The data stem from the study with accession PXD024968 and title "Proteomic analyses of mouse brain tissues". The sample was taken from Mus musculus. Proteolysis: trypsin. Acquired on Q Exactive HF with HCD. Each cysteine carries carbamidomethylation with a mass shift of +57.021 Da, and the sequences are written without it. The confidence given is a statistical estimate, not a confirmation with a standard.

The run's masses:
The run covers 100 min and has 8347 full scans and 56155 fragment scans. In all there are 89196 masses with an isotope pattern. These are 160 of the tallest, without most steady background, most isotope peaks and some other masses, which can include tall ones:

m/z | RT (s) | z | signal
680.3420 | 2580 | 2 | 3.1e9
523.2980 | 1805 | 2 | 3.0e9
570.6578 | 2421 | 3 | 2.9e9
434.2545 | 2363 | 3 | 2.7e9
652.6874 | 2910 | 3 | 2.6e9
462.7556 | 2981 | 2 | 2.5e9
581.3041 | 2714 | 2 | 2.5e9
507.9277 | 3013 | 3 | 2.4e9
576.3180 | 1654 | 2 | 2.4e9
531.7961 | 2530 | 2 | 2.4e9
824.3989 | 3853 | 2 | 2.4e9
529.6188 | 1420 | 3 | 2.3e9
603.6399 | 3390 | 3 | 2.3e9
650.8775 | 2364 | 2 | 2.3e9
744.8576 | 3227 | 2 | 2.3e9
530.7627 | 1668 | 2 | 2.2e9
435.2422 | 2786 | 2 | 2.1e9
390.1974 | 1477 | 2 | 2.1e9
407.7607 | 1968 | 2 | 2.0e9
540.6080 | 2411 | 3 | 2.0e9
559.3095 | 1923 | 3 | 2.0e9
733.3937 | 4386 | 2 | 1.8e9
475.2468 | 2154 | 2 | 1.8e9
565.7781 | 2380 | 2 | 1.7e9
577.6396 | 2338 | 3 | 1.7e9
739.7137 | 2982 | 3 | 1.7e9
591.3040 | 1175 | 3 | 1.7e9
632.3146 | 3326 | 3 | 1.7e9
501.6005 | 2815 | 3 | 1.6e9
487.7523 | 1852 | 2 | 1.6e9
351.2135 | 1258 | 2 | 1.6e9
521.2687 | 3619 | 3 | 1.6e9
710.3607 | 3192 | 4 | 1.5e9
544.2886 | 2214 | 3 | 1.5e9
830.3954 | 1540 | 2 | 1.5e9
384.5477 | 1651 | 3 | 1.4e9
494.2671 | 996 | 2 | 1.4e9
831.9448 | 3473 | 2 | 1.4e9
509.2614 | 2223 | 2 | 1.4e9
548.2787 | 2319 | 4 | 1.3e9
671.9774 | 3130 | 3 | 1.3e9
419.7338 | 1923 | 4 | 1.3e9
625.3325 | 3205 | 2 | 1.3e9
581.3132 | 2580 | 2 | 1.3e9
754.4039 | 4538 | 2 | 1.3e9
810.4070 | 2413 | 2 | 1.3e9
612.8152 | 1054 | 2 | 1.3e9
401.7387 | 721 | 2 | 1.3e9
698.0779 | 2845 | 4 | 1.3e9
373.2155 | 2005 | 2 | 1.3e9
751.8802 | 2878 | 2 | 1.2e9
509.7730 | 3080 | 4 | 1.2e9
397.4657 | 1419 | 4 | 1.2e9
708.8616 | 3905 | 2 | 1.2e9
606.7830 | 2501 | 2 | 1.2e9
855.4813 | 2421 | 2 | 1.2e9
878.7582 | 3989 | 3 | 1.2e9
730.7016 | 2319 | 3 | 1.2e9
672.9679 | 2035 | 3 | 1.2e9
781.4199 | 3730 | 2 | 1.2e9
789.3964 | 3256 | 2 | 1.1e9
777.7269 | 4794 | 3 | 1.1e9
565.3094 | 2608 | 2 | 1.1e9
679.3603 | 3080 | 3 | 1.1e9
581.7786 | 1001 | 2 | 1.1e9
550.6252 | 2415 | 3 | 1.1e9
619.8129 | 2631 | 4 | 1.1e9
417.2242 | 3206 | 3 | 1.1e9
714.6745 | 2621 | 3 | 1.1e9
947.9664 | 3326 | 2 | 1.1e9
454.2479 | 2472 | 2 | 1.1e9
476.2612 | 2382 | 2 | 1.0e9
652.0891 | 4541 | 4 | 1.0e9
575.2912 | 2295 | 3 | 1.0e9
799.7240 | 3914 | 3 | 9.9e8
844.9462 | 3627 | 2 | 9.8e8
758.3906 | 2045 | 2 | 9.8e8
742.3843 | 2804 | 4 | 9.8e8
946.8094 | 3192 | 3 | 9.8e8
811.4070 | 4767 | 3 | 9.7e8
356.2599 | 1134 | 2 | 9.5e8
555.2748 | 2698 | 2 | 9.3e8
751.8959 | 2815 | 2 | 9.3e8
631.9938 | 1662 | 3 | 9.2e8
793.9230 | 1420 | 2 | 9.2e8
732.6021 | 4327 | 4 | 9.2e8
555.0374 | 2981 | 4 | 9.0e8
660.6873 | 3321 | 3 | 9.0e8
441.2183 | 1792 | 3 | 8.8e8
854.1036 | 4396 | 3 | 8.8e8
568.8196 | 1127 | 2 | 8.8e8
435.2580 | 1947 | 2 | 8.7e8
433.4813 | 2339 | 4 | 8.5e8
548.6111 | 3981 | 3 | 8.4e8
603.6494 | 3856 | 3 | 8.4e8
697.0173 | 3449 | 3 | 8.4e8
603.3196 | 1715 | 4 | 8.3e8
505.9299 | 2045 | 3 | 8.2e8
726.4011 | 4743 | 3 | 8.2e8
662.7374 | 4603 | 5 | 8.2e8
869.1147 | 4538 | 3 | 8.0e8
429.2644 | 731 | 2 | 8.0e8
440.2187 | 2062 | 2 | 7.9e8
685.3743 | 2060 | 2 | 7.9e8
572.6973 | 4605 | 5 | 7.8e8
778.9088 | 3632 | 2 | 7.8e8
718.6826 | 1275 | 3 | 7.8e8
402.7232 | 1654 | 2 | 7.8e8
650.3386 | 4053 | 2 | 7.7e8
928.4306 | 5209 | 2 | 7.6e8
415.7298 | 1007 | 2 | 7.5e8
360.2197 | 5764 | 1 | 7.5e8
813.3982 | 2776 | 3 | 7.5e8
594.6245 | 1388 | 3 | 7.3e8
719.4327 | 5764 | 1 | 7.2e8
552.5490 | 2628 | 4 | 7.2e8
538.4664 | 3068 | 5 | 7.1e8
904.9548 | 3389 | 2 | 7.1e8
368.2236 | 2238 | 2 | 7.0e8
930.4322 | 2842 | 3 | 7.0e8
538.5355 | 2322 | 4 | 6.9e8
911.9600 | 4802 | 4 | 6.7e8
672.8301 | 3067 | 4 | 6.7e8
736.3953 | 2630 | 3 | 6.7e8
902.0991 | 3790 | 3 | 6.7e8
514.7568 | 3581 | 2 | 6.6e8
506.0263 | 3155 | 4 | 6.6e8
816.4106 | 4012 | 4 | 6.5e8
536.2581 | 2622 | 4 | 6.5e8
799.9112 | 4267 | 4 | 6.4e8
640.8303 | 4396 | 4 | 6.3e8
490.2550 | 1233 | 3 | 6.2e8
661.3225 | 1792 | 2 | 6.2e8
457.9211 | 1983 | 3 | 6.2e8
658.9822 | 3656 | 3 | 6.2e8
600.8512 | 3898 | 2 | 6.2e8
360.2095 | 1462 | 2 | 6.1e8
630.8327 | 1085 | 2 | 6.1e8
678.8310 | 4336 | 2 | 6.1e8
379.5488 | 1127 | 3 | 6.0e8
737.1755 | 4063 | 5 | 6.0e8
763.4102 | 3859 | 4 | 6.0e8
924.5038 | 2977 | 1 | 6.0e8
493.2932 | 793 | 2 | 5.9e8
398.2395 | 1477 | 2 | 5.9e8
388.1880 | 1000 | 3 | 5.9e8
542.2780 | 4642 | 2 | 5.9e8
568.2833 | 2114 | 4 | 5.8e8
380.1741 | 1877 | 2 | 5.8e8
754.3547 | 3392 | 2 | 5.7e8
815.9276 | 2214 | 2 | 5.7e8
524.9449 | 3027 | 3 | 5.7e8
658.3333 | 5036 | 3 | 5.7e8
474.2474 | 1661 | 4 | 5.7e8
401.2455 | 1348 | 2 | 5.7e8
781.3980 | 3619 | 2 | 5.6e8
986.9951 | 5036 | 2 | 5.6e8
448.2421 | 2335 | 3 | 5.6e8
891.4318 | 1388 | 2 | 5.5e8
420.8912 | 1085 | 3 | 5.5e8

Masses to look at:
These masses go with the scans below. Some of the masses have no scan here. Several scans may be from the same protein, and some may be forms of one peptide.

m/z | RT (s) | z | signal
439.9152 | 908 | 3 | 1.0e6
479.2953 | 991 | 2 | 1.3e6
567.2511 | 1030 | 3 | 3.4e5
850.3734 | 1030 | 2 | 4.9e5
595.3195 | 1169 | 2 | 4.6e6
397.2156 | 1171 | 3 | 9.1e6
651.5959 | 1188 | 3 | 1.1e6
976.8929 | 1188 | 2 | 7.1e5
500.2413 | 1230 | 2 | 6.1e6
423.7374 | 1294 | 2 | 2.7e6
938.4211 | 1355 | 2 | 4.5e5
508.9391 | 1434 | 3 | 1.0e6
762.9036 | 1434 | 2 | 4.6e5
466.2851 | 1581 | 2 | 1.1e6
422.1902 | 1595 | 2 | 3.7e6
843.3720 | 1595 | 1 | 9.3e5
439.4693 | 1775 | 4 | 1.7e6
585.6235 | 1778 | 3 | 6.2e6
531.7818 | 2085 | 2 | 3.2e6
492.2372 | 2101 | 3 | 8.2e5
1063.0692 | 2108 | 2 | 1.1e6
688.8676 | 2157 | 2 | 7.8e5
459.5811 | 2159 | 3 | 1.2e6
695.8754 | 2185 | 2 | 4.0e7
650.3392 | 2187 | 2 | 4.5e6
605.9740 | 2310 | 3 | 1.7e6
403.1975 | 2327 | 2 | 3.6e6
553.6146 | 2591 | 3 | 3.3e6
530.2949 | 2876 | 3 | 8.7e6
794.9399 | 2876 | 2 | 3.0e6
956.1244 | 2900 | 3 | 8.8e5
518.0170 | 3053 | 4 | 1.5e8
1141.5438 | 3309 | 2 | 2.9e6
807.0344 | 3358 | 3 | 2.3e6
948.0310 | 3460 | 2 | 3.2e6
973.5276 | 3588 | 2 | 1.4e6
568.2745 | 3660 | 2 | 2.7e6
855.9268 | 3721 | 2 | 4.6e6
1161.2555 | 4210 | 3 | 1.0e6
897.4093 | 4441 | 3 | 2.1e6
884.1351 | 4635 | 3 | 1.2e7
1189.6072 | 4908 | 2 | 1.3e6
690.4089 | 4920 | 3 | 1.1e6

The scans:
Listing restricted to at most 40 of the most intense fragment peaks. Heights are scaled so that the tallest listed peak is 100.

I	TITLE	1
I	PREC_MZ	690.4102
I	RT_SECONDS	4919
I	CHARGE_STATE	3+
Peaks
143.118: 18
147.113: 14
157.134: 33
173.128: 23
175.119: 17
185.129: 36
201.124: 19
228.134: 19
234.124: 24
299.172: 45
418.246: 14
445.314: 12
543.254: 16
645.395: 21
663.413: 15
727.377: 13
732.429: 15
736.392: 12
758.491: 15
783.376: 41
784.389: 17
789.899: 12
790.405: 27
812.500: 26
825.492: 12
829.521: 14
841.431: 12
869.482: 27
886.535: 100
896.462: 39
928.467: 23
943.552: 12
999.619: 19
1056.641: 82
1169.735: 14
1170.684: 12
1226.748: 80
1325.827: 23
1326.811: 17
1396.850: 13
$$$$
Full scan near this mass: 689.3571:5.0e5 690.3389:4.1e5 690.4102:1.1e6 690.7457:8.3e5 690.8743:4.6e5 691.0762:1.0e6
Peak labels:
ion	m/z
y1 +K	147.113
y4 +VAK	445.314
y6 +AE	645.395
y7 +L	758.491
y8 +A	829.521
y9 +G	886.535
y10 +I	999.619
y11 +G	1056.641
y12 +L	1169.735
y13 +G	1226.748
y14 +V	1325.827
y14++	663.413
y15 +A	1396.850
y18++ +GGL	812.500
b2 +LA	185.129
b3 +N	299.172
b6-NH3	543.254
b8-NH3	727.377
a2	157.134
int(GGL)	228.134
Best candidate: LANFGGLAVGLGIGALAEVAKK
Probability correct: 99%
Protein: Atypical kinase COQ8A, mitochondrial (Coq8a, Q60936)

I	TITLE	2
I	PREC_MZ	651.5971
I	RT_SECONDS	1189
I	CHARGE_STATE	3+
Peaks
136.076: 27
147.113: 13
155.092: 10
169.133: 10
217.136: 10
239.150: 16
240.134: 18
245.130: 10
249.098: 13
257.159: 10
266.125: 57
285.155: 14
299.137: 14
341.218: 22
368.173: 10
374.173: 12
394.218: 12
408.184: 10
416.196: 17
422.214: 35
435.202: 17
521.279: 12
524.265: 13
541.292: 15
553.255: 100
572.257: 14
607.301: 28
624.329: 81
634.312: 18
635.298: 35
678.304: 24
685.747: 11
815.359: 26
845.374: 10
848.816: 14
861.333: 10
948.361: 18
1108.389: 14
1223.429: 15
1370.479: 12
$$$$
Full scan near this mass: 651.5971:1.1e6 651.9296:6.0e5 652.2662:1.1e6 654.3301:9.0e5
Peak labels:
ion	m/z
y1 +K	147.113
y3 +CQ	435.202
y4 +H	572.257
y6 +CE	861.333
y7 +S	948.361
y8 +C	1108.389
y9 +D	1223.429
y10 +F	1370.479
y10++	685.747
y12++ +YY	848.816
b2 +KQ	257.159
b6	845.374
b2-H2O	239.150
b2-NH3	240.134
imm Y	136.076
Best candidate: KQYYFDCSCEHCQK
Probability correct: 99%
Protein: Histone-lysine N-methyltransferase Smyd1 (Smyd1, P97443)

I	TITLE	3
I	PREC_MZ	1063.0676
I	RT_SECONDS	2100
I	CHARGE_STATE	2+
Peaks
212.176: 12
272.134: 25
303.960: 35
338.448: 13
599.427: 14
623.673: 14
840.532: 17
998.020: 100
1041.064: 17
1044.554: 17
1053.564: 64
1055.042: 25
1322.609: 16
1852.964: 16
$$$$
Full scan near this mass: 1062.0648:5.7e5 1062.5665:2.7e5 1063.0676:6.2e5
Peak labels: nothing assigned
Best candidate: none found

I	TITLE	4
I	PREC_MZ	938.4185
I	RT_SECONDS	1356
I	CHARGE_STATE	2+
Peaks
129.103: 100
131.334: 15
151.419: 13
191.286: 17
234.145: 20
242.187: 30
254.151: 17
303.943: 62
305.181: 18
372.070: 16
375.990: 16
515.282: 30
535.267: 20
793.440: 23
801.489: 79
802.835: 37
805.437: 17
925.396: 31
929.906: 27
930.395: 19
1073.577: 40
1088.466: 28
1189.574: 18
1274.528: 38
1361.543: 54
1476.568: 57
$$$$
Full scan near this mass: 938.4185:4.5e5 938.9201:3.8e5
Peak labels:
ion	m/z
y2 +SK	234.145
y3 +A	305.181
y5 +TE	535.267
y8 +TCE	925.396
y9 +Y	1088.466
y11 +GE	1274.528
y12 +S	1361.543
y13 +D	1476.568
y14++ +K	802.835
b5	515.282
y1-H2O	129.103
b3-H2O	254.151
precursor-NH3++	929.906
int(LK)	242.187
Best candidate: ASLKDSGEYTCETEASK
Probability correct: 99%
Protein: Obscurin (Obscn, A2AAJ9)

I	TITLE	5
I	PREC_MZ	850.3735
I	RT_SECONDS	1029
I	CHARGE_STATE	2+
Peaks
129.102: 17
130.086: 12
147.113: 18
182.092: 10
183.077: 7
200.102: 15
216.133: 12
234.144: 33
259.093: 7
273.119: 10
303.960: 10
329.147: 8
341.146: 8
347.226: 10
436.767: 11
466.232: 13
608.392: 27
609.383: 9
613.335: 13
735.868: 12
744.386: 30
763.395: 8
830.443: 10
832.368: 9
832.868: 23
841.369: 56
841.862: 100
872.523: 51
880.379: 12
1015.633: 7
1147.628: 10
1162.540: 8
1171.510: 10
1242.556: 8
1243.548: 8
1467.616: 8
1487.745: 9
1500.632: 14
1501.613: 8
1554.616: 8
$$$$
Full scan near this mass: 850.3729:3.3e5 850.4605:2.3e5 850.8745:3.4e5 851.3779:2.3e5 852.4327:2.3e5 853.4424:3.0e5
Peak labels:
ion	m/z
y1 +K	147.113
y2 +S	234.144
y3 +L	347.226
y7	763.395
y10 +E[+21.9819]EQ	1171.510
y11 +A	1242.556
y13 +EE	1500.632
b2 +QA	200.102
b3 +E	329.147
y1-H2O	129.102
y1-NH3	130.086
y2-H2O	216.133
b2-H2O	182.092
b2-NH3	183.077
precursor-H2O++	841.369
precursor-NH3++	841.862
int(EE)	259.093
Best candidate: QAEEAEEQSNTNLSK with a sodium ion in place of a proton (+21.982 Da); the site is not settled
Probability correct: 90%
Protein: Myosin-2 (Myh2, G3UW82)

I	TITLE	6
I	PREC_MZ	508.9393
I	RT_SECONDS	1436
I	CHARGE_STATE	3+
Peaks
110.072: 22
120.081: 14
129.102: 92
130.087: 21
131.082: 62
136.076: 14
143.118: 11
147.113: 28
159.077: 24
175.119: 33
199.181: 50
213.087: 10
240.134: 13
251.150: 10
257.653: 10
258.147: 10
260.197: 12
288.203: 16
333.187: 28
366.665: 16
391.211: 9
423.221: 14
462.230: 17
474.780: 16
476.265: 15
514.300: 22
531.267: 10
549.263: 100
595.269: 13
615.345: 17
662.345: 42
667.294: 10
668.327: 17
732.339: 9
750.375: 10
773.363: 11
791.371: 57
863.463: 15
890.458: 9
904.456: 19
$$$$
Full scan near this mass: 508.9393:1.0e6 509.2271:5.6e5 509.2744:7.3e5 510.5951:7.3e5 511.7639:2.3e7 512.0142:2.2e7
Peak labels:
ion	m/z
y1 +R	175.119
y3 +GT	333.187
y4 +E	462.230
y5 +S	549.263
y6 +L	662.345
y8 +DL	890.458
b6	750.375
b7 +L	863.463
imm Y	136.076
Best candidate: KSQKYDLLSEGTR
Probability correct: 99%
Protein: Obscurin (Obscn, A2AAJ9)

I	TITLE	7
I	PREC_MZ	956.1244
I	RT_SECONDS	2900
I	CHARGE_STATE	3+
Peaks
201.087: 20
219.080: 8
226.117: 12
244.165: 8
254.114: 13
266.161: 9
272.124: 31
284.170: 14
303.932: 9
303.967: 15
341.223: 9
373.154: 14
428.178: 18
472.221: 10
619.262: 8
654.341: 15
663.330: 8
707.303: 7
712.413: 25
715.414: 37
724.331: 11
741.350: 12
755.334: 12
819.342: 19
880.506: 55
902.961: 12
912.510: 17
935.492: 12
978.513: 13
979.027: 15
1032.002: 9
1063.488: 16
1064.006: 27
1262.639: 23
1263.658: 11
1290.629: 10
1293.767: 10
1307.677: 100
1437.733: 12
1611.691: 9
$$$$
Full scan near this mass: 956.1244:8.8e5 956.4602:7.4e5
Peak labels:
ion	m/z
y2 +HK	284.170
y6	712.413
y8 +PA	880.506
y12	1307.677
y12++	654.341
y19++	1063.488
b2 +EA	201.087
b3 +A	272.124
b7	741.350
y2-H2O	266.161
y12-NH3	1290.629
b3-H2O	254.114
b7-NH3	724.331
int(M[+15.9949]A)	219.080
int(QP)	226.117
int(QPM[+15.9949])	373.154
int(EPSN)	428.178
int(PM[+15.9949]QV)	472.221
Best candidate: EAALNNQPM[+15.9949]QVM[+15.9949]AEPSNEPAPALFHK
Probability correct: 90%
Protein: Histone-lysine N-methyltransferase Smyd1 (Smyd1, P97443)

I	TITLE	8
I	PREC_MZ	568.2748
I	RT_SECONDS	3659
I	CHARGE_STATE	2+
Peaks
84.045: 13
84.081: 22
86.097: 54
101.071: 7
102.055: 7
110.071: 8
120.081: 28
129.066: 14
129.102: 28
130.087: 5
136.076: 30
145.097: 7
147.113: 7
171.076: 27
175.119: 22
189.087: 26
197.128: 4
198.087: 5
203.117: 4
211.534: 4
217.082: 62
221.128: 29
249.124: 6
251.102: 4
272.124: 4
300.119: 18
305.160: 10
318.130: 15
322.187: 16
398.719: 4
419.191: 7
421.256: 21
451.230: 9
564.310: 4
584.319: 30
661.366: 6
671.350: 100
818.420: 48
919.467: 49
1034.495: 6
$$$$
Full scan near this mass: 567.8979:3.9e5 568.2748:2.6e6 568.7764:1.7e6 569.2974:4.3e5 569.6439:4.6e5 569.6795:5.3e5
Peak labels:
ion	m/z
y1 +R	175.119
y2 +F	322.187
y3 +V	421.256
y4 +Y	584.319
y5 +S	671.350
y6 +F	818.420
y7 +T	919.467
y8 +D	1034.495
b2 +TD	217.082
b3 +T	318.130
y2-NH3	305.160
y7-H2O++	451.230
b3-H2O	300.119
a2	189.087
int(TF-CO)	221.128
int(TF)	249.124
int(SY)	251.102
imm F	120.081
imm Y	136.076
Best candidate: TDTFSYVFR
Probability correct: 99%
Protein: Obscurin (Obscn, A2AAJ9)

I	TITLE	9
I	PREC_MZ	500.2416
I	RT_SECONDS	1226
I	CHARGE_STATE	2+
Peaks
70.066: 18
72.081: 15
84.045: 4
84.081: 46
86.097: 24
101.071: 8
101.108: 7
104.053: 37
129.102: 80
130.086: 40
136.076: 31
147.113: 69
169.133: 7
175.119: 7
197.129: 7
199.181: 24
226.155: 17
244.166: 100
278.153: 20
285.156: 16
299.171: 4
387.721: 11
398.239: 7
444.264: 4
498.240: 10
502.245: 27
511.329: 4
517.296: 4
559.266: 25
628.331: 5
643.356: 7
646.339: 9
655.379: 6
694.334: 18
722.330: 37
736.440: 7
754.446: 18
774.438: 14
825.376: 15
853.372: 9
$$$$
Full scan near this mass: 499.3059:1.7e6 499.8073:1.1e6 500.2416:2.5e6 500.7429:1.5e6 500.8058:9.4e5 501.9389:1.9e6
Peak labels:
ion	m/z
y1 +K	147.113
y2 +M	278.153
y4 +GY	498.240
b4	502.245
b5 +G	559.266
b6 +Y	722.330
b7 +M	853.372
y1-H2O	129.102
y1-NH3	130.086
a6	694.334
a7	825.376
imm V	72.081
imm K-NH3	84.081
imm K	101.108
imm M	104.053
imm Y	136.076
Best candidate: RMVDGYMK
Probability correct: 99%
Protein: Histone-lysine N-methyltransferase Smyd1 (Smyd1, P97443)

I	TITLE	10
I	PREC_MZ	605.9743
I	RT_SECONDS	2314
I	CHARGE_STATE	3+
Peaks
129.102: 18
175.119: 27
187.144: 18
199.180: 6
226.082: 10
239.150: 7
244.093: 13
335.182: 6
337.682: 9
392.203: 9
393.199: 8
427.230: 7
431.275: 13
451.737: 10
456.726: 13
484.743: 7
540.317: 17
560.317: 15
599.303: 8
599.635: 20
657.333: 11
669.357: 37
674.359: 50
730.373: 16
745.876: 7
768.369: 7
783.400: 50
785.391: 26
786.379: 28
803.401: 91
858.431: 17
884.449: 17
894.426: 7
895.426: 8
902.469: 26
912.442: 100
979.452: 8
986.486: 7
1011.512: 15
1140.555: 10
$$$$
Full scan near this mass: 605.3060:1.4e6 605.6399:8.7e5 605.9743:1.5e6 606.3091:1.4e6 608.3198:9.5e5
Peak labels: nothing assigned
Best candidate: unidentified

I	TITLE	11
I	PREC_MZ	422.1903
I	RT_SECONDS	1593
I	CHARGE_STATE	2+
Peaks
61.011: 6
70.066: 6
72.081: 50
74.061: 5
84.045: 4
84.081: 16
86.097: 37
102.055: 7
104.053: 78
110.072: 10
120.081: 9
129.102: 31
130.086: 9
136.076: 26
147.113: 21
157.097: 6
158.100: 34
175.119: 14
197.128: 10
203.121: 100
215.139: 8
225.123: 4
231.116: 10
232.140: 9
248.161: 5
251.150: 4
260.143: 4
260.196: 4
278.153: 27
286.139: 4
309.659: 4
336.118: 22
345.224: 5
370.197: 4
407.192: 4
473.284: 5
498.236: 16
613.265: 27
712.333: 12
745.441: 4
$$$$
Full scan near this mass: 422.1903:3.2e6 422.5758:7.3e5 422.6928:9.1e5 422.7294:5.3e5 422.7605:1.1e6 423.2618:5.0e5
Compared with scan 9, the neutral mass is about 156.10 Da lighter. Recurring here: scan 9's y1, y2 and y4.
Peak labels:
ion	m/z
y1 +K	147.113
y2 +M	278.153
y4 +GY	498.236
y5 +D	613.265
y6 +V	712.333
b2 +MV	231.116
y1-H2O	129.102
y1-NH3	130.086
y2-H2O	260.143
a2	203.121
int(DGY)	336.118
imm V	72.081
imm K-NH3	84.081
imm M	104.053
imm Y	136.076
Best candidate: MVDGYMK
Probability correct: 99%
Protein: Histone-lysine N-methyltransferase Smyd1 (Smyd1, P97443)

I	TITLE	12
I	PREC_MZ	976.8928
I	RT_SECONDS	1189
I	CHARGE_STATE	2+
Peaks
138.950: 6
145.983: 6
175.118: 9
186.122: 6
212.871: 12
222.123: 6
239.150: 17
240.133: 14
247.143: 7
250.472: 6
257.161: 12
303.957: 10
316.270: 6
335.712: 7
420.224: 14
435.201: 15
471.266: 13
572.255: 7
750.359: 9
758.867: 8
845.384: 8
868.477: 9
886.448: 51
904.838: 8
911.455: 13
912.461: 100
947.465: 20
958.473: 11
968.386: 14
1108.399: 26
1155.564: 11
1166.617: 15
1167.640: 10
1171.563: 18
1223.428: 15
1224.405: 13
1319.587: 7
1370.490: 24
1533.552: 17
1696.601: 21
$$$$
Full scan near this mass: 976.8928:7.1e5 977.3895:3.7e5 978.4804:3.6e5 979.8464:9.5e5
Same neutral mass as scan 2, in a different charge state and at about the same time. Shared peaks include scan 2's b2, b6, y3, y4, y8, y9 and y10.
Peak labels:
ion	m/z
y3 +CQK	435.201
y4 +H	572.255
y8	1108.399
y9 +D	1223.428
y10 +F	1370.490
y11 +Y	1533.552
y12 +Y	1696.601
b2 +KQ	257.161
b3 +Y	420.224
b6 +YFD	845.384
b2-H2O	239.150
b2-NH3	240.133
precursor-NH3++	968.386
Best candidate: KQYYFDCSCEHCQK
Probability correct: 99%
Protein: Histone-lysine N-methyltransferase Smyd1 (Smyd1, P97443)

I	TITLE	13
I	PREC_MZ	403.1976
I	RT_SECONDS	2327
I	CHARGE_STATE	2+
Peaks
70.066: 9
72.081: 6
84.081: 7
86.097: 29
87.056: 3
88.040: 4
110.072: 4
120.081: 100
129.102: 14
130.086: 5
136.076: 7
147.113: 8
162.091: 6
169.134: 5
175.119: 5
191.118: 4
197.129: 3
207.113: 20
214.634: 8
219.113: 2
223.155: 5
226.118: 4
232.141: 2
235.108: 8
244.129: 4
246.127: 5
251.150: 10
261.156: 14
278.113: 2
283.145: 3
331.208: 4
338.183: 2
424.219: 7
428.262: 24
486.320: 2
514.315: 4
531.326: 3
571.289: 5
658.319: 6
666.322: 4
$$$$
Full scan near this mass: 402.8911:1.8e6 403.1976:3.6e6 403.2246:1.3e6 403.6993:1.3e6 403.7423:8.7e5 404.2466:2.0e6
Peak labels:
ion	m/z
y1 +K	147.113
y3 +GG	261.156
y1-H2O	129.102
y1-NH3	130.086
y3-NH3	244.129
imm P	70.066
imm K-NH3	84.081
imm L/I	86.097
Best candidate: SLCSPGGK
Probability correct: 80%
Could also be: something unlisted (20%)
Protein: Golgi-associated RAB2 interactor protein 1B (Garin1b, Q3UZD7), if the peptide is right

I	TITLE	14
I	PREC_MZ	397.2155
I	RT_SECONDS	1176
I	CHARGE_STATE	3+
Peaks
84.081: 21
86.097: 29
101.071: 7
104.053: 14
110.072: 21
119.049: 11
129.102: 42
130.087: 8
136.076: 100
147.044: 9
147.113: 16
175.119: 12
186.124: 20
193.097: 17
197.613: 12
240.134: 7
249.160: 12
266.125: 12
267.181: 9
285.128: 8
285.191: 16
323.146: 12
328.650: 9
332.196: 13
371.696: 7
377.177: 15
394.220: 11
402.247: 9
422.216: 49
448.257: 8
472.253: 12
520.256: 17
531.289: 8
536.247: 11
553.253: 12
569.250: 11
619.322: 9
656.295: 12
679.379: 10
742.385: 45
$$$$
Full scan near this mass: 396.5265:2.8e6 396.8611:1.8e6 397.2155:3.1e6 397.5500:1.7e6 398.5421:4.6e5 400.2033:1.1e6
Peak labels:
ion	m/z
y1 +R	175.119
y3 +NI	402.247
y4 +E	531.289
y6 +PN	742.385
y6++	371.696
b4	448.257
a2	193.097
int(GKV)	285.191
imm K-NH3	84.081
imm L/I	86.097
imm Y	136.076
Best candidate: YGKVPNENIR
Probability correct: 90%
Protein: Histone-lysine N-methyltransferase Smyd1 (Smyd1, P97443)

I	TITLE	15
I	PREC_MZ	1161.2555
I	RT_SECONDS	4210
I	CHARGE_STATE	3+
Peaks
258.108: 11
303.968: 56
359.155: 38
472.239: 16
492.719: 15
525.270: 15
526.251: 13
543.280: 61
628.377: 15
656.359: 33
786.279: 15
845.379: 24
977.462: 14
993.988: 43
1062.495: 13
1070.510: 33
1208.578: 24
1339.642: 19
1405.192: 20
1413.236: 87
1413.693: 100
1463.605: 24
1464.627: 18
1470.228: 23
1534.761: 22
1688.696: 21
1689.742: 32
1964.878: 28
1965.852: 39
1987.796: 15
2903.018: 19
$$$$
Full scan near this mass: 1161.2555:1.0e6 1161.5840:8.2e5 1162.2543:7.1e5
Peak labels:
ion	m/z
y9	977.462
y13	1464.627
y16 +PGA	1689.742
y16++	845.379
y24++	1208.578
y28++	1413.693
y29++ +L	1470.228
y30++ +E	1534.761
b5	543.280
b6 +L	656.359
y28-NH3++	1405.192
b5-H2O	525.270
b5-NH3	526.251
int(QE)	258.108
int(TQE)	359.155
int(ITQE)	472.239
Best candidate: AITQELPSLLGSIGLGKNPGAPN[+0.9840]CDKTGCGETPK
Probability correct: 55%
Could also be: something unlisted (45%)
Protein: Sarcalumenin (Srl, Q7TQ48), if the peptide is right

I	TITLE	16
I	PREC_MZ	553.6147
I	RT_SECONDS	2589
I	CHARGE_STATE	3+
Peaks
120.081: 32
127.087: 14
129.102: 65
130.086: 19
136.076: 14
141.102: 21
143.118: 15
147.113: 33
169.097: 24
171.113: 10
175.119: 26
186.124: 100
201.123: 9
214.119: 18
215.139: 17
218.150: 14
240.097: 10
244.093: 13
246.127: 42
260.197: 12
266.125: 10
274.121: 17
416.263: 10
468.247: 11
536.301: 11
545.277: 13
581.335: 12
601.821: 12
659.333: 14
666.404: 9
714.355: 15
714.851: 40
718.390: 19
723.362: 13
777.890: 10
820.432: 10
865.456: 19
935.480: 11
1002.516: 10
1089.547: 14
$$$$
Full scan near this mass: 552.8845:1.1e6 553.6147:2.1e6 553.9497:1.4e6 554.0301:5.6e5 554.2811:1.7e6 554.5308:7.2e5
Peak labels:
ion	m/z
y1 +K	147.113
y2 +L	260.197
y5 +SSF	581.335
y6 +H	718.390
y7 +F	865.456
y8 +H	1002.516
y9 +S	1089.547
y9++	545.277
y10++ +I	601.821
y11++ +D	659.333
y12++ +Q	723.362
b2 +NV	214.119
y1-H2O	129.102
y1-NH3	130.086
y12-H2O++	714.355
y12-NH3++	714.851
a2	186.124
int(IS)	201.123
int(QD)	244.093
imm F	120.081
Best candidate: NVQDISHFHSSFLK
Probability correct: 99%
Protein: Obscurin (Obscn, A2AAJ9)

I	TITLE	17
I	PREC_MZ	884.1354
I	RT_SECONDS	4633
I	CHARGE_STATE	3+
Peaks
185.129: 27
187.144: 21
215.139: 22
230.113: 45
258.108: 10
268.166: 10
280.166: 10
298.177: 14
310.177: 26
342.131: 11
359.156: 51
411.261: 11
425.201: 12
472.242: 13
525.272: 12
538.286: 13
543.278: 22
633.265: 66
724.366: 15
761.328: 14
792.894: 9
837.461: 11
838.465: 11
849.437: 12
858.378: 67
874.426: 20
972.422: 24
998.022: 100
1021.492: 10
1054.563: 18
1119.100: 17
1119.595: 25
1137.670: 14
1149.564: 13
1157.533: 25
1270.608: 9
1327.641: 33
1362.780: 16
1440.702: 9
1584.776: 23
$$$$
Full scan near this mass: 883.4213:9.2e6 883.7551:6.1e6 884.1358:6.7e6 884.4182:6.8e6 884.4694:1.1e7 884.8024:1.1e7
Peak labels:
ion	m/z
y5	633.265
y7 +GA	761.328
y8 +P	858.378
y9 +N	972.422
y11 +GK	1157.533
y12 +L	1270.608
y13 +G	1327.641
y16 +GSI	1584.776
y16++	792.894
y17++ +L	849.437
y20++ +PSL	998.022
y21++ +L	1054.563
b2 +AI	185.129
b5 +TQE	543.278
b3-H2O	268.166
b5-H2O	525.272
int(IT-CO)	187.144
int(IT)	215.139
int(TQ)	230.113
int(QE)	258.108
int(LPS-H2O)	280.166
int(LPS)	298.177
int(TQE)	359.156
int(LPSL)	411.261
int(ITQE)	472.242
Best candidate: AITQELPSLLGSIGLGKNPGAPNCDK
Probability correct: 99%
Protein: Sarcalumenin (Srl, Q7TQ48)

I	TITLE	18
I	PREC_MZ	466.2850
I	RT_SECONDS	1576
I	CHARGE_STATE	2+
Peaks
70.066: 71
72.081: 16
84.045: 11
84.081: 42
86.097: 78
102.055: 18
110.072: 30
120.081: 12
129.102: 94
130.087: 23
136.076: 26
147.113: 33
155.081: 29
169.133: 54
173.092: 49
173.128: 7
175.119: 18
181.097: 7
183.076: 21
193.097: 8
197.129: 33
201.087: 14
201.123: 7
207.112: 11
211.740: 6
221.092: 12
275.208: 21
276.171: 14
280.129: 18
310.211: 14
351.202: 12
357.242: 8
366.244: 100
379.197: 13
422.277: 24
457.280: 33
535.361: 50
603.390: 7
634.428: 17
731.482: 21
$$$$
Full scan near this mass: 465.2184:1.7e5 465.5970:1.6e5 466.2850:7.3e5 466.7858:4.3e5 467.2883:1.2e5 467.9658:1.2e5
Peak labels:
ion	m/z
y1 +K	147.113
y2 +K	275.208
y3 +F	422.277
y4 +L	535.361
y5 +V	634.428
y6 +P	731.482
y6++	366.244
b2 +EA	201.087
y1-H2O	129.102
y1-NH3	130.087
b2-H2O	183.076
b3-H2O	280.129
b4-H2O	379.197
a1	102.055
a2	173.092
precursor-H2O++	457.280
int(PV-CO)	169.133
int(PV)	197.129
int(FK)	276.171
int(PVL)	310.211
imm P	70.066
imm V	72.081
imm E-H2O	84.045
imm K-NH3	84.081
imm L/I	86.097
imm F	120.081
Best candidate: EAPVLFKK
Probability correct: 99%
Protein: Obscurin (Obscn, A2AAJ9)

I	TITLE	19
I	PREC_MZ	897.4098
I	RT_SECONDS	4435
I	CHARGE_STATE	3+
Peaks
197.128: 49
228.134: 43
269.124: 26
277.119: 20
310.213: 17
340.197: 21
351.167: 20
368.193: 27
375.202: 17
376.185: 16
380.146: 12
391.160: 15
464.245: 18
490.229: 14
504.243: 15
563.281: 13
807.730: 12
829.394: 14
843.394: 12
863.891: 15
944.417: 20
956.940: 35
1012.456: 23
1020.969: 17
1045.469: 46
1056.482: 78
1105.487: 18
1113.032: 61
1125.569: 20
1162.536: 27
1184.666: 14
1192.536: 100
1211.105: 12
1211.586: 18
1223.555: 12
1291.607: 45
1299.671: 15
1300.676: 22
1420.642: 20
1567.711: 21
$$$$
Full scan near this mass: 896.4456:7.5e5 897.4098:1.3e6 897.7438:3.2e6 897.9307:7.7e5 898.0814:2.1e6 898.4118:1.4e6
Peak labels:
ion	m/z
y10	1223.555
y18++	1105.487
b3 +GNP	269.124
b4 +V	368.193
y10-H3PO4	1125.569
y10-H3PO4++	563.281
y15-H3PO4++	863.891
y16-H3PO4++	956.940
y17-H3PO4++	1020.969
y18-H3PO4++	1056.482
y19-H3PO4++	1113.032
y21-H3PO4++	1211.105
b4-NH3	351.167
b5-NH3	464.245
b21-NH3++	1192.536
a4	340.197
int(PV)	197.128
int(PVI)	310.213
Best candidate: GNPVIAQWEEVEDAS[+79.9663]EEAPLRDR
Probability correct: 75%
Could also be: something unlisted (25%)
Protein: a variant or close relative of Sarcalumenin (Srl, Q7TQ48), if the peptide is right

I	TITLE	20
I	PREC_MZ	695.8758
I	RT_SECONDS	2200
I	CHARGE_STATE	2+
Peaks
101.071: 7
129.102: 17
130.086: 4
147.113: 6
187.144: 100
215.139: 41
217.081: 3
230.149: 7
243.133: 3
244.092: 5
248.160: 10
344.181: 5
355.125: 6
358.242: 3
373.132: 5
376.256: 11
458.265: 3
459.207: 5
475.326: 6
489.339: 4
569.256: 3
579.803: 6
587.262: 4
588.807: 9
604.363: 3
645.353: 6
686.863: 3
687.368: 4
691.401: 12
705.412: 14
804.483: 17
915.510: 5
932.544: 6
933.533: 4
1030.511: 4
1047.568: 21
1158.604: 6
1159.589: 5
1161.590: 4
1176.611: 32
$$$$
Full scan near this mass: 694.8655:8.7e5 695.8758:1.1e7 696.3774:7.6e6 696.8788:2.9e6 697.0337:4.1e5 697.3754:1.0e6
Peak labels:
ion	m/z
y1 +K	147.113
y2 +T	248.160
y3 +K	376.256
y4 +V	475.326
y5 +E	604.363
y6 +S	691.401
y7 +L	804.483
y8 +Q	932.544
y9 +D	1047.568
y10 +E	1176.611
y10++	588.807
y11++ +L	645.353
b2 +TL	215.139
b3 +E	344.181
b4 +D	459.207
b5 +Q	587.262
y1-H2O	129.102
y1-NH3	130.086
y2-H2O	230.149
y3-H2O	358.242
y8-NH3	915.510
y8-NH3++	458.265
y10-H2O	1158.604
y10-NH3	1159.589
y10-H2O++	579.803
b5-H2O	569.256
a2	187.144
precursor-H2O++	686.863
precursor-NH3++	687.368
int(SE)	217.081
int(LE)	243.133
int(DQ)	244.092
int(EDQ-H2O)	355.125
int(EDQ)	373.132
imm Q	101.071
Best candidate: TLEDQLSEVKTK
Probability correct: 80%
Could also be: TLEDQVSELKTK (10%)
The fragments do not clearly separate these candidates.
Protein: Myosin-4 (Myh4, Q5SX39), if the peptide is right

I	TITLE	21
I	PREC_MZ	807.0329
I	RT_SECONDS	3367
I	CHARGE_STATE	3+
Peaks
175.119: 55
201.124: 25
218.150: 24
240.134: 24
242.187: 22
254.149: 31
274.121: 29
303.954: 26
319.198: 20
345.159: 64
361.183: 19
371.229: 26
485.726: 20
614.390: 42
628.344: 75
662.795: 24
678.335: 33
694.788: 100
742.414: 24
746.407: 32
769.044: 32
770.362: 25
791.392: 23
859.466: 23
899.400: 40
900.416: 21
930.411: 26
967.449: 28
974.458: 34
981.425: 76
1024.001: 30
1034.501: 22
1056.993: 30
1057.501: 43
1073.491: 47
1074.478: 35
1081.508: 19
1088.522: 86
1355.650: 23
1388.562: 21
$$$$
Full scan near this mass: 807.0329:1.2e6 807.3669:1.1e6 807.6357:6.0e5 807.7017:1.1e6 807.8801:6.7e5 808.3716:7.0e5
Peak labels:
ion	m/z
y1 +R	175.119
y9	1034.501
y20++	1081.508
y14-H2O++	791.392
Best candidate: EQGTASMDVELSHAEVEGSWTR
Probability correct: 60%
Could also be: something unlisted (40%)
Protein: Obscurin (Obscn, A2AAJ9), if the peptide is right

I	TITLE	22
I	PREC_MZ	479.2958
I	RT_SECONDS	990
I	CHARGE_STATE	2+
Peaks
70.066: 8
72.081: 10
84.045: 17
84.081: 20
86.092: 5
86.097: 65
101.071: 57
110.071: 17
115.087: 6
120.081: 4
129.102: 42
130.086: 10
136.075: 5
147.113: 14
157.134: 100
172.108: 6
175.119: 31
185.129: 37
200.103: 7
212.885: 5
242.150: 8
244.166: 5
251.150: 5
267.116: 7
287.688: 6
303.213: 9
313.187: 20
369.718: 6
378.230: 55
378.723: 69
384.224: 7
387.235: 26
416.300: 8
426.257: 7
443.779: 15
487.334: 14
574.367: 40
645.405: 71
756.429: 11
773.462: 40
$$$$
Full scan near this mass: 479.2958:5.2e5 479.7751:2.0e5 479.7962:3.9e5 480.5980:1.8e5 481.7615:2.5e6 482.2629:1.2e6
Peak labels: nothing assigned
Best candidate: no confident match

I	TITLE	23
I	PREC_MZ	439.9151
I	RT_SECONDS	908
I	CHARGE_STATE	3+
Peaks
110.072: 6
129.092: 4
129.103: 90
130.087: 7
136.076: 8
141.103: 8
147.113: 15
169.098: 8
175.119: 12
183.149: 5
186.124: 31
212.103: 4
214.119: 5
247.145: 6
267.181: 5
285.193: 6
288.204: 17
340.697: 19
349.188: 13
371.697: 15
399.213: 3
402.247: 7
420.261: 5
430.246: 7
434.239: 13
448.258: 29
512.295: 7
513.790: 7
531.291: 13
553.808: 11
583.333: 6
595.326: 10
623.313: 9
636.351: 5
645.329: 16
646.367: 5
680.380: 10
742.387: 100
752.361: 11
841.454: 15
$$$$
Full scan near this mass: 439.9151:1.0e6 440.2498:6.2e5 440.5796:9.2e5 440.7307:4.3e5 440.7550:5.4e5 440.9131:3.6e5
Relative to scan 14, the neutral mass is about 128.10 Da heavier. Shared peaks include scan 14's y1, y3, y4, y6 and y6++.
Peak labels:
ion	m/z
y1 +R	175.119
y2 +I	288.204
y3 +N	402.247
y4 +E	531.291
y5 +N	645.329
y6 +P	742.387
y6++	371.697
y7 +V	841.454
y9++ +GK	513.790
y10++ +Y	595.326
b3 +KYG	349.188
precursor-NH3+++	434.239
int(GK)	186.124
int(PN)	212.103
int(GKV)	285.193
int(YGKV)	448.258
imm Y	136.076
Best candidate: KYGKVPNENIR
Probability correct: 99%
Protein: Histone-lysine N-methyltransferase Smyd1 (Smyd1, P97443)

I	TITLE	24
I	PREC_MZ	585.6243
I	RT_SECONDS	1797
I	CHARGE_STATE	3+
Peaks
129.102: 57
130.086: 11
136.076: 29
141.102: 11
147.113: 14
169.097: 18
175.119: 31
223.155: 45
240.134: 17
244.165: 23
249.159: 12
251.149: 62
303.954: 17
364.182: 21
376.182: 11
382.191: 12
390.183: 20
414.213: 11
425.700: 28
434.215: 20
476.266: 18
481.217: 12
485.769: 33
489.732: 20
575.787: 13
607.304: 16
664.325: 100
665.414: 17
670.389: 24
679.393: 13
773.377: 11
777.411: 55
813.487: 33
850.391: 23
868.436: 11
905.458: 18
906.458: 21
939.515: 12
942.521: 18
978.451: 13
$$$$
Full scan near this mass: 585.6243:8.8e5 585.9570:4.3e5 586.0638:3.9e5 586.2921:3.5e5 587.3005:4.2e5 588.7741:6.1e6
Peak labels:
ion	m/z
y1 +R	175.119
y4 +AVM	476.266
y5 +M	607.304
y6 +G	664.325
y7 +L	777.411
y8 +Q	905.458
b3 +LYH	414.213
b6++ +HNN	390.183
b7 +A	850.391
b7++	425.700
b8 +Q	978.451
b8++	489.732
b8-NH3++	481.217
a2	249.159
imm Y	136.076
y8 isotope	906.458
Best candidate: LYHHNNAQLGMAVMR
Probability correct: 99%
Protein: Histone-lysine N-methyltransferase Smyd1 (Smyd1, P97443)

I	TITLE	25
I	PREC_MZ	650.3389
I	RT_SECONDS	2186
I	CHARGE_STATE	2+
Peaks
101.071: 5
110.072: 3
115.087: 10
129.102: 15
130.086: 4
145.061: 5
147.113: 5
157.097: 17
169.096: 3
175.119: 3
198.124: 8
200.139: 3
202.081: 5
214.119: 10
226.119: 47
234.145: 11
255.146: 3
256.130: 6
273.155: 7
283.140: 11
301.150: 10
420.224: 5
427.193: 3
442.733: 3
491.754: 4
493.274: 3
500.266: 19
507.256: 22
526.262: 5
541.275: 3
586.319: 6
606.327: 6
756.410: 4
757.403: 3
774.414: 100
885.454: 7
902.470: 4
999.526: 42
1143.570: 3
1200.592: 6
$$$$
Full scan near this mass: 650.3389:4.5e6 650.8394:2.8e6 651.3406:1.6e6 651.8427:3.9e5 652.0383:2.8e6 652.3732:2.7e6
Peak labels:
ion	m/z
y1 +K	147.113
y2 +S	234.145
y3 +W	420.224
y4 +S	507.256
y5 +V	606.327
y7 +PA	774.414
y8 +Q	902.470
y9 +P	999.526
y9++	500.266
y11 +GS	1143.570
y12 +G	1200.592
b2 +VG	157.097
b3 +G	214.119
b4 +S	301.150
b6 +PQ	526.262
y1-NH3	130.086
y7-H2O	756.410
y8-NH3	885.454
y8-H2O++	442.733
y9-NH3++	491.754
b4-H2O	283.140
a2	129.102
a4	273.155
int(GS)	145.061
int(PA)	169.096
int(PQ-CO)	198.124
int(GGS)	202.081
int(PQ)	226.119
int(PQPAV)	493.274
int(PAVSW)	541.275
imm Q	101.071
Best candidate: VGGSPQPAVSWSK
Probability correct: 99%
Protein: Obscurin (Obscn, A2AAJ9)

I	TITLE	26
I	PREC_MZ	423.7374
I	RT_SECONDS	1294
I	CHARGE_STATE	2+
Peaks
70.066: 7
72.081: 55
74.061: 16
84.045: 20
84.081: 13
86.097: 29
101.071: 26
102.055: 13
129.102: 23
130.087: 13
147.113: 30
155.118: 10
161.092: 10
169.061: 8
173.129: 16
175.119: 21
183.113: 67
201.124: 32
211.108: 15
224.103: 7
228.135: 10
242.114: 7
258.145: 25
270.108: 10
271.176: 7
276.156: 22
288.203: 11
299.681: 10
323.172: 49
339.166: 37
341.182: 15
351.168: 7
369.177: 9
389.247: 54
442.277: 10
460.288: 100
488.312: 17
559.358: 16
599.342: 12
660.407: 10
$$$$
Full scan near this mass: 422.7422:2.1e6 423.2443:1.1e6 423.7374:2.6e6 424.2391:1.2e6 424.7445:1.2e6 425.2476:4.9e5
Peak labels:
ion	m/z
y1 +R	175.119
y2 +L	288.203
y3 +T	389.247
y4 +A	460.288
y5 +V	559.358
y6 +T	660.407
y2-NH3	271.176
y4-H2O	442.277
b2-H2O	169.061
b3-H2O	270.108
b4-H2O	369.177
a1	102.055
int(TV-CO)	173.129
int(TV-H2O)	183.113
int(TV)	201.124
int(GTV)	258.145
imm V	72.081
imm T	74.061
imm E-H2O	84.045
imm L/I	86.097
Best candidate: EGTVATLR
Probability correct: 99%
Protein: Obscurin (Obscn, A2AAJ9)

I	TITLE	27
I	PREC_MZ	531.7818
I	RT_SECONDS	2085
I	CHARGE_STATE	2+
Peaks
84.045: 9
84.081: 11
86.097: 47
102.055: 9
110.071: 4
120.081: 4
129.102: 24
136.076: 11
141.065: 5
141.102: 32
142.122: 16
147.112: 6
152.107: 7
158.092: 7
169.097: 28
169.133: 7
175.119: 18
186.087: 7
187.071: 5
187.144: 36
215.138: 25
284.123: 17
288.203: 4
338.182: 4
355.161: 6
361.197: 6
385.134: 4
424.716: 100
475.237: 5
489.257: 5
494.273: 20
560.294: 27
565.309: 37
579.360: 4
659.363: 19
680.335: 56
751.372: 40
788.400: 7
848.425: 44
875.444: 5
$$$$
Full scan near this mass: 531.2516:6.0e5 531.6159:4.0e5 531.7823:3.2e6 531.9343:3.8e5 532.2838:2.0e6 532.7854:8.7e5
Peak labels:
ion	m/z
y1 +R	175.119
y2 +Y	338.182
y4 +GV	494.273
y5 +A	565.309
y6 +D	680.335
y7 +A	751.372
y8 +P	848.425
y8++	424.716
y9++ +T	475.237
b2 +LT	215.138
y1-NH3	158.092
a2	187.144
int(PA-CO)	141.102
int(PA)	169.097
int(AD)	187.071
int(PAD)	284.123
int(PADA)	355.161
imm L/I	86.097
imm Y	136.076
Best candidate: LTPADAGVYR
Probability correct: 99%
Protein: Obscurin (Obscn, A2AAJ9)
Further peaks fit a co-eluting peptide: ANSEVAQWR (2+), giving b2 186.087, y2 361.197, y3 489.257, y4 560.294, y5 659.363, y6 788.400

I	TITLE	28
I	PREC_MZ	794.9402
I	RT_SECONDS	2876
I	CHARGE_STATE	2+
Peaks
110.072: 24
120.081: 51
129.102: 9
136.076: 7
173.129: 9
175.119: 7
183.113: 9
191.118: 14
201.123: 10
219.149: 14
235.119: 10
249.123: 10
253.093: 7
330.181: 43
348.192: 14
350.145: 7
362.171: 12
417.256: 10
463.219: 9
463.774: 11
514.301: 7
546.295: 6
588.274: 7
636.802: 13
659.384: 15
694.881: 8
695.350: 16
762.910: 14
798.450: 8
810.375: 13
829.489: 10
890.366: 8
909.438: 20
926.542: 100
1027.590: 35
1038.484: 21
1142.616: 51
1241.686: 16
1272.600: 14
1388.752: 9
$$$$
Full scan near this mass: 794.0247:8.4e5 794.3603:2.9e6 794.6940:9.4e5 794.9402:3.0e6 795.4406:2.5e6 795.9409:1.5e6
Peak labels:
ion	m/z
y3 +NRK	417.256
y4 +E	546.295
y5 +I	659.384
y7 +GI	829.489
y8 +P	926.542
y8++	463.774
y9 +T	1027.590
y9++	514.301
y10 +D	1142.616
y11 +V	1241.686
y12 +F	1388.752
y12++	694.881
b2 +VT	201.123
b3 +F	348.192
y1-H2O	129.102
b2-H2O	183.113
b3-H2O	330.181
a2	173.129
int(TF)	249.123
int(FVD)	362.171
int(TFVD)	463.219
imm F	120.081
Best candidate: VTFVDTPGIIENRK
Probability correct: 99%
Protein: Sarcalumenin (Srl, Q7TQ48)

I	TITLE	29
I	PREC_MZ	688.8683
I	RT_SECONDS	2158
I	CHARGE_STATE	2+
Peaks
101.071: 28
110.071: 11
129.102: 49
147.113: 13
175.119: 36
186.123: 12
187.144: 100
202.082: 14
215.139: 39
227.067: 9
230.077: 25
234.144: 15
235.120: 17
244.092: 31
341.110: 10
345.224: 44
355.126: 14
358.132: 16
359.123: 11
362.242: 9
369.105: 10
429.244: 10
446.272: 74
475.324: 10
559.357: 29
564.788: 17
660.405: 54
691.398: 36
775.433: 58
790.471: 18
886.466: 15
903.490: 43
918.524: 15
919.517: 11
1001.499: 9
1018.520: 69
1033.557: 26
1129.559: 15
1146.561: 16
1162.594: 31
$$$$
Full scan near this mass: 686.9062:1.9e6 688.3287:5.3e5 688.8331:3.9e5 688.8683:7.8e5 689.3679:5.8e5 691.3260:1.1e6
Peak labels:
ion	m/z
y1 +K	147.113
y2 +S	234.144
y3 +K	362.242
y4 +L	475.324
y6 +SE	691.398
y7 +V	790.471
y8 +Q	918.524
y9 +D	1033.557
y10 +E	1162.594
b2 +TL	215.139
y1-H2O	129.102
a2	187.144
imm Q	101.071
Best candidate: TLEDQVSELKSK
Probability correct: 99%
Protein: Myosin-2 (Myh2, G3UW82) (or a close relative)
Further peaks fit a co-eluting peptide: NDQDQDTITGLR (2+), giving y1 175.119, b2 230.077, y3 345.224, y4 446.272, y5 559.357, y6 660.405, y7 775.433, y8 903.490, y9 1018.520

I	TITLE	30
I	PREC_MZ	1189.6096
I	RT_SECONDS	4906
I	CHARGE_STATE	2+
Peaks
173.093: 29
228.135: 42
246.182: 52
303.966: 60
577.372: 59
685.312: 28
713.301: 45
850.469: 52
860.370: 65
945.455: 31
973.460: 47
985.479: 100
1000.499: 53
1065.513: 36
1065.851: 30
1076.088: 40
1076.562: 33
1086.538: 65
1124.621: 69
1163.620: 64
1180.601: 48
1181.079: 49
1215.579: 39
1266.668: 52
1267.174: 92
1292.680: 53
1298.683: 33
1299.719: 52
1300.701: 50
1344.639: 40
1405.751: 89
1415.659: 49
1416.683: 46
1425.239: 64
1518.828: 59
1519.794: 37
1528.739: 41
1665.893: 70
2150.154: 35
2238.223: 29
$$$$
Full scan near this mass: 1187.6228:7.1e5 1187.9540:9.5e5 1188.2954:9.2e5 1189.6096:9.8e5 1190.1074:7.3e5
Peak labels:
ion	m/z
y2 +VK	246.182
y5 +FAL	577.372
y8 +TGD	850.469
y11 +EAI	1163.620
y12 +E	1292.680
y13 +L	1405.751
y14 +I	1518.828
y15 +F	1665.893
b6	713.301
b7 +F	860.370
b8 +I	973.460
b9 +L	1086.538
b10 +E	1215.579
b11 +E	1344.639
b12 +A	1415.659
b13 +I	1528.739
a8	945.455
precursor-H2O++	1180.601
precursor-NH3++	1181.079
Best candidate: EFNGQHFILEEAITGDFALVK
Probability correct: 99%
Protein: Succinyl-CoA:3-ketoacid coenzyme A transferase 1, mitochondrial (Oxct1, Q9D0K2)

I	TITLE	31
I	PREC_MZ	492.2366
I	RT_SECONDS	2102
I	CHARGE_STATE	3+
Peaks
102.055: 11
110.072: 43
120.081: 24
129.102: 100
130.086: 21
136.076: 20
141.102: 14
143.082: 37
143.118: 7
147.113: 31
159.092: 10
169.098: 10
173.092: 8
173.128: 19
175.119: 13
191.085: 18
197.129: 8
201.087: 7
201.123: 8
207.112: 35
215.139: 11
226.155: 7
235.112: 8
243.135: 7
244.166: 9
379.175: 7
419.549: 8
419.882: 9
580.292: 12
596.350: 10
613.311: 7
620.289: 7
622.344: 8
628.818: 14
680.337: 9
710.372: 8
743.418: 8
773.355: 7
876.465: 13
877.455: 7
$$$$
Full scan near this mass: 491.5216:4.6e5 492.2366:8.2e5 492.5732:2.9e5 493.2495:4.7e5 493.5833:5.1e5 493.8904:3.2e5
Peak labels:
ion	m/z
y1 +K	147.113
y5	622.344
y10++	580.292
y11++ +P	628.818
y11+++	419.549
y1-H2O	129.102
y1-NH3	130.086
y3-NH3++	173.092
a2	191.085
imm E	102.055
imm H	110.072
imm F	120.081
y11+++ isotope	419.882
Best candidate: SMPAEEAHFINTK
Probability correct: 90%
Protein: Obscurin (Obscn, A2AAJ9)

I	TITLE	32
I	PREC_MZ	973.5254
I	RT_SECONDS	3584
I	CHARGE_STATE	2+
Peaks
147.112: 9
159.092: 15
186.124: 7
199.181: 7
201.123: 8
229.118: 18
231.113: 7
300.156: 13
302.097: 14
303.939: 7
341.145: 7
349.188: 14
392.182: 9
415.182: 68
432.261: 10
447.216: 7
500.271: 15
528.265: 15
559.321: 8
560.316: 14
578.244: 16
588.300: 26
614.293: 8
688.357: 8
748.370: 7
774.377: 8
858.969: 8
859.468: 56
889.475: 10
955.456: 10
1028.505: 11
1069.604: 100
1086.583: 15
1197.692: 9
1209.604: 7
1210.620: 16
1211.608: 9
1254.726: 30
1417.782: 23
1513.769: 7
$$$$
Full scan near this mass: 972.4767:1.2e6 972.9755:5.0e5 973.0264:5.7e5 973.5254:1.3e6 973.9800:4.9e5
Peak labels: nothing assigned
Best candidate: unassigned

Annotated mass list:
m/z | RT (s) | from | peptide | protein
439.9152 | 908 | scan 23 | KYGKVPNENIR | Smyd1
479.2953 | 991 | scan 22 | not assigned | -
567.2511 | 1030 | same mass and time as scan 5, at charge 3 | QAEEAEEQSNTNLSK and a sodium ion in place of a proton (+21.982 Da), position not fixed by the fragments | Myh2
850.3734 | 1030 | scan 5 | QAEEAEEQSNTNLSK plus a sodium ion in place of a proton (+21.982 Da), site not determined | Myh2
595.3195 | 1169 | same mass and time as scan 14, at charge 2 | YGKVPNENIR | Smyd1
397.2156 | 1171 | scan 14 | YGKVPNENIR | Smyd1
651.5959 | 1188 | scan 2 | KQYYFDCSCEHCQK | Smyd1
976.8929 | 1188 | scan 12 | KQYYFDCSCEHCQK | Smyd1
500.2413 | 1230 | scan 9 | RMVDGYMK | Smyd1
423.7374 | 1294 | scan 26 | EGTVATLR | Obscn
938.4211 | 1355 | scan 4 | ASLKDSGEYTCETEASK | Obscn
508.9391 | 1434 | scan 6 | KSQKYDLLSEGTR | Obscn
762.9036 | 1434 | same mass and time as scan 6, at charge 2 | KSQKYDLLSEGTR | Obscn
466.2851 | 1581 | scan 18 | EAPVLFKK | Obscn
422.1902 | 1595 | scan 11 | MVDGYMK | Smyd1
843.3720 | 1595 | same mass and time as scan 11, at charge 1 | MVDGYMK | Smyd1
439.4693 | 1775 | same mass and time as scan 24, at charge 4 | LYHHNNAQLGMAVMR | Smyd1
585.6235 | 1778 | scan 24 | LYHHNNAQLGMAVMR | Smyd1
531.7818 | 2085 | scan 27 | LTPADAGVYR | Obscn
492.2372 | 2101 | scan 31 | SMPAEEAHFINTK | Obscn
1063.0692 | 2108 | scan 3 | not assigned | -
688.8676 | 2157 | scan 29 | TLEDQVSELKSK | Myh2 (or a close relative)
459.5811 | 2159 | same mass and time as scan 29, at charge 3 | TLEDQVSELKSK | Myh2 (or a close relative)
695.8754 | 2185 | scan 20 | TLEDQLSEVKTK (uncertain) | Myh4, if the peptide is right
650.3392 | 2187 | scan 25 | VGGSPQPAVSWSK | Obscn
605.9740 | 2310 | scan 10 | not assigned | -
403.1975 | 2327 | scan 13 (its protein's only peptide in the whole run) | SLCSPGGK (uncertain) | Garin1b, if the peptide is right (rests on one peptide)
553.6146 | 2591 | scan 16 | NVQDISHFHSSFLK | Obscn
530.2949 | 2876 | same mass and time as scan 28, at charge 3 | VTFVDTPGIIENRK | Srl
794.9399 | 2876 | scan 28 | VTFVDTPGIIENRK | Srl
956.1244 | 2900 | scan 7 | EAALNNQPM[+15.9949]QVM[+15.9949]AEPSNEPAPALFHK | Smyd1
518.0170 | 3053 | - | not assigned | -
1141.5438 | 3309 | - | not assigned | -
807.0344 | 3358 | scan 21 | EQGTASMDVELSHAEVEGSWTR (uncertain) | Obscn, if the peptide is right
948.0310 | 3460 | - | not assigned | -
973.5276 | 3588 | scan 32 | not assigned | -
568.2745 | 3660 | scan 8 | TDTFSYVFR | Obscn
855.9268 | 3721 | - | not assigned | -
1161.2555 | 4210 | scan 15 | AITQELPSLLGSIGLGKNPGAPN[+0.9840]CDKTGCGETPK (uncertain) | Srl, if the peptide is right
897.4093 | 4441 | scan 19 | GNPVIAQWEEVEDAS[+79.9663]EEAPLRDR (uncertain) | a variant or close relative of Srl, if the peptide is right
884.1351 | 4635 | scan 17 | AITQELPSLLGSIGLGKNPGAPNCDK | Srl
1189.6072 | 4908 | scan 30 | EFNGQHFILEEAITGDFALVK | Oxct1
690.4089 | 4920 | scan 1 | LANFGGLAVGLGIGALAEVAKK | Coq8a

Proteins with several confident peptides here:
- Scans 2, 7, 9, 11, 12, 14, 23 and 24: 7 peptides of Histone-lysine N-methyltransferase Smyd1 (Smyd1, P97443). These scans cover residues 95-105, 268-281, 376-398 and 463-488 of its 490 residues.
- Scans 4, 6, 8, 16, 18, 25, 26, 27 and 31: 9 peptides of Obscurin (Obscn, A2AAJ9). These scans cover residues 132-144, 2418-2425, 2962-2971, 3300-3312, 3320-3336, 4672-4679, 6692-6705, 6889-6897 and 7672-7684 of its 8886 residues. Scan 21 may belong here too.
- Scans 5 and 29: 2 peptides of Myosin-2 (Myh2, G3UW82). These scans cover residues 1258-1269 and 1888-1902 of its 1942 residues. 1 of the peptides could also come from a close relative.
- Scans 17 and 28: 2 peptides of Sarcalumenin (Srl, Q7TQ48). These scans cover residues 185-198 and 433-458 of its 472 residues. Scans 15 and 19 may belong here too.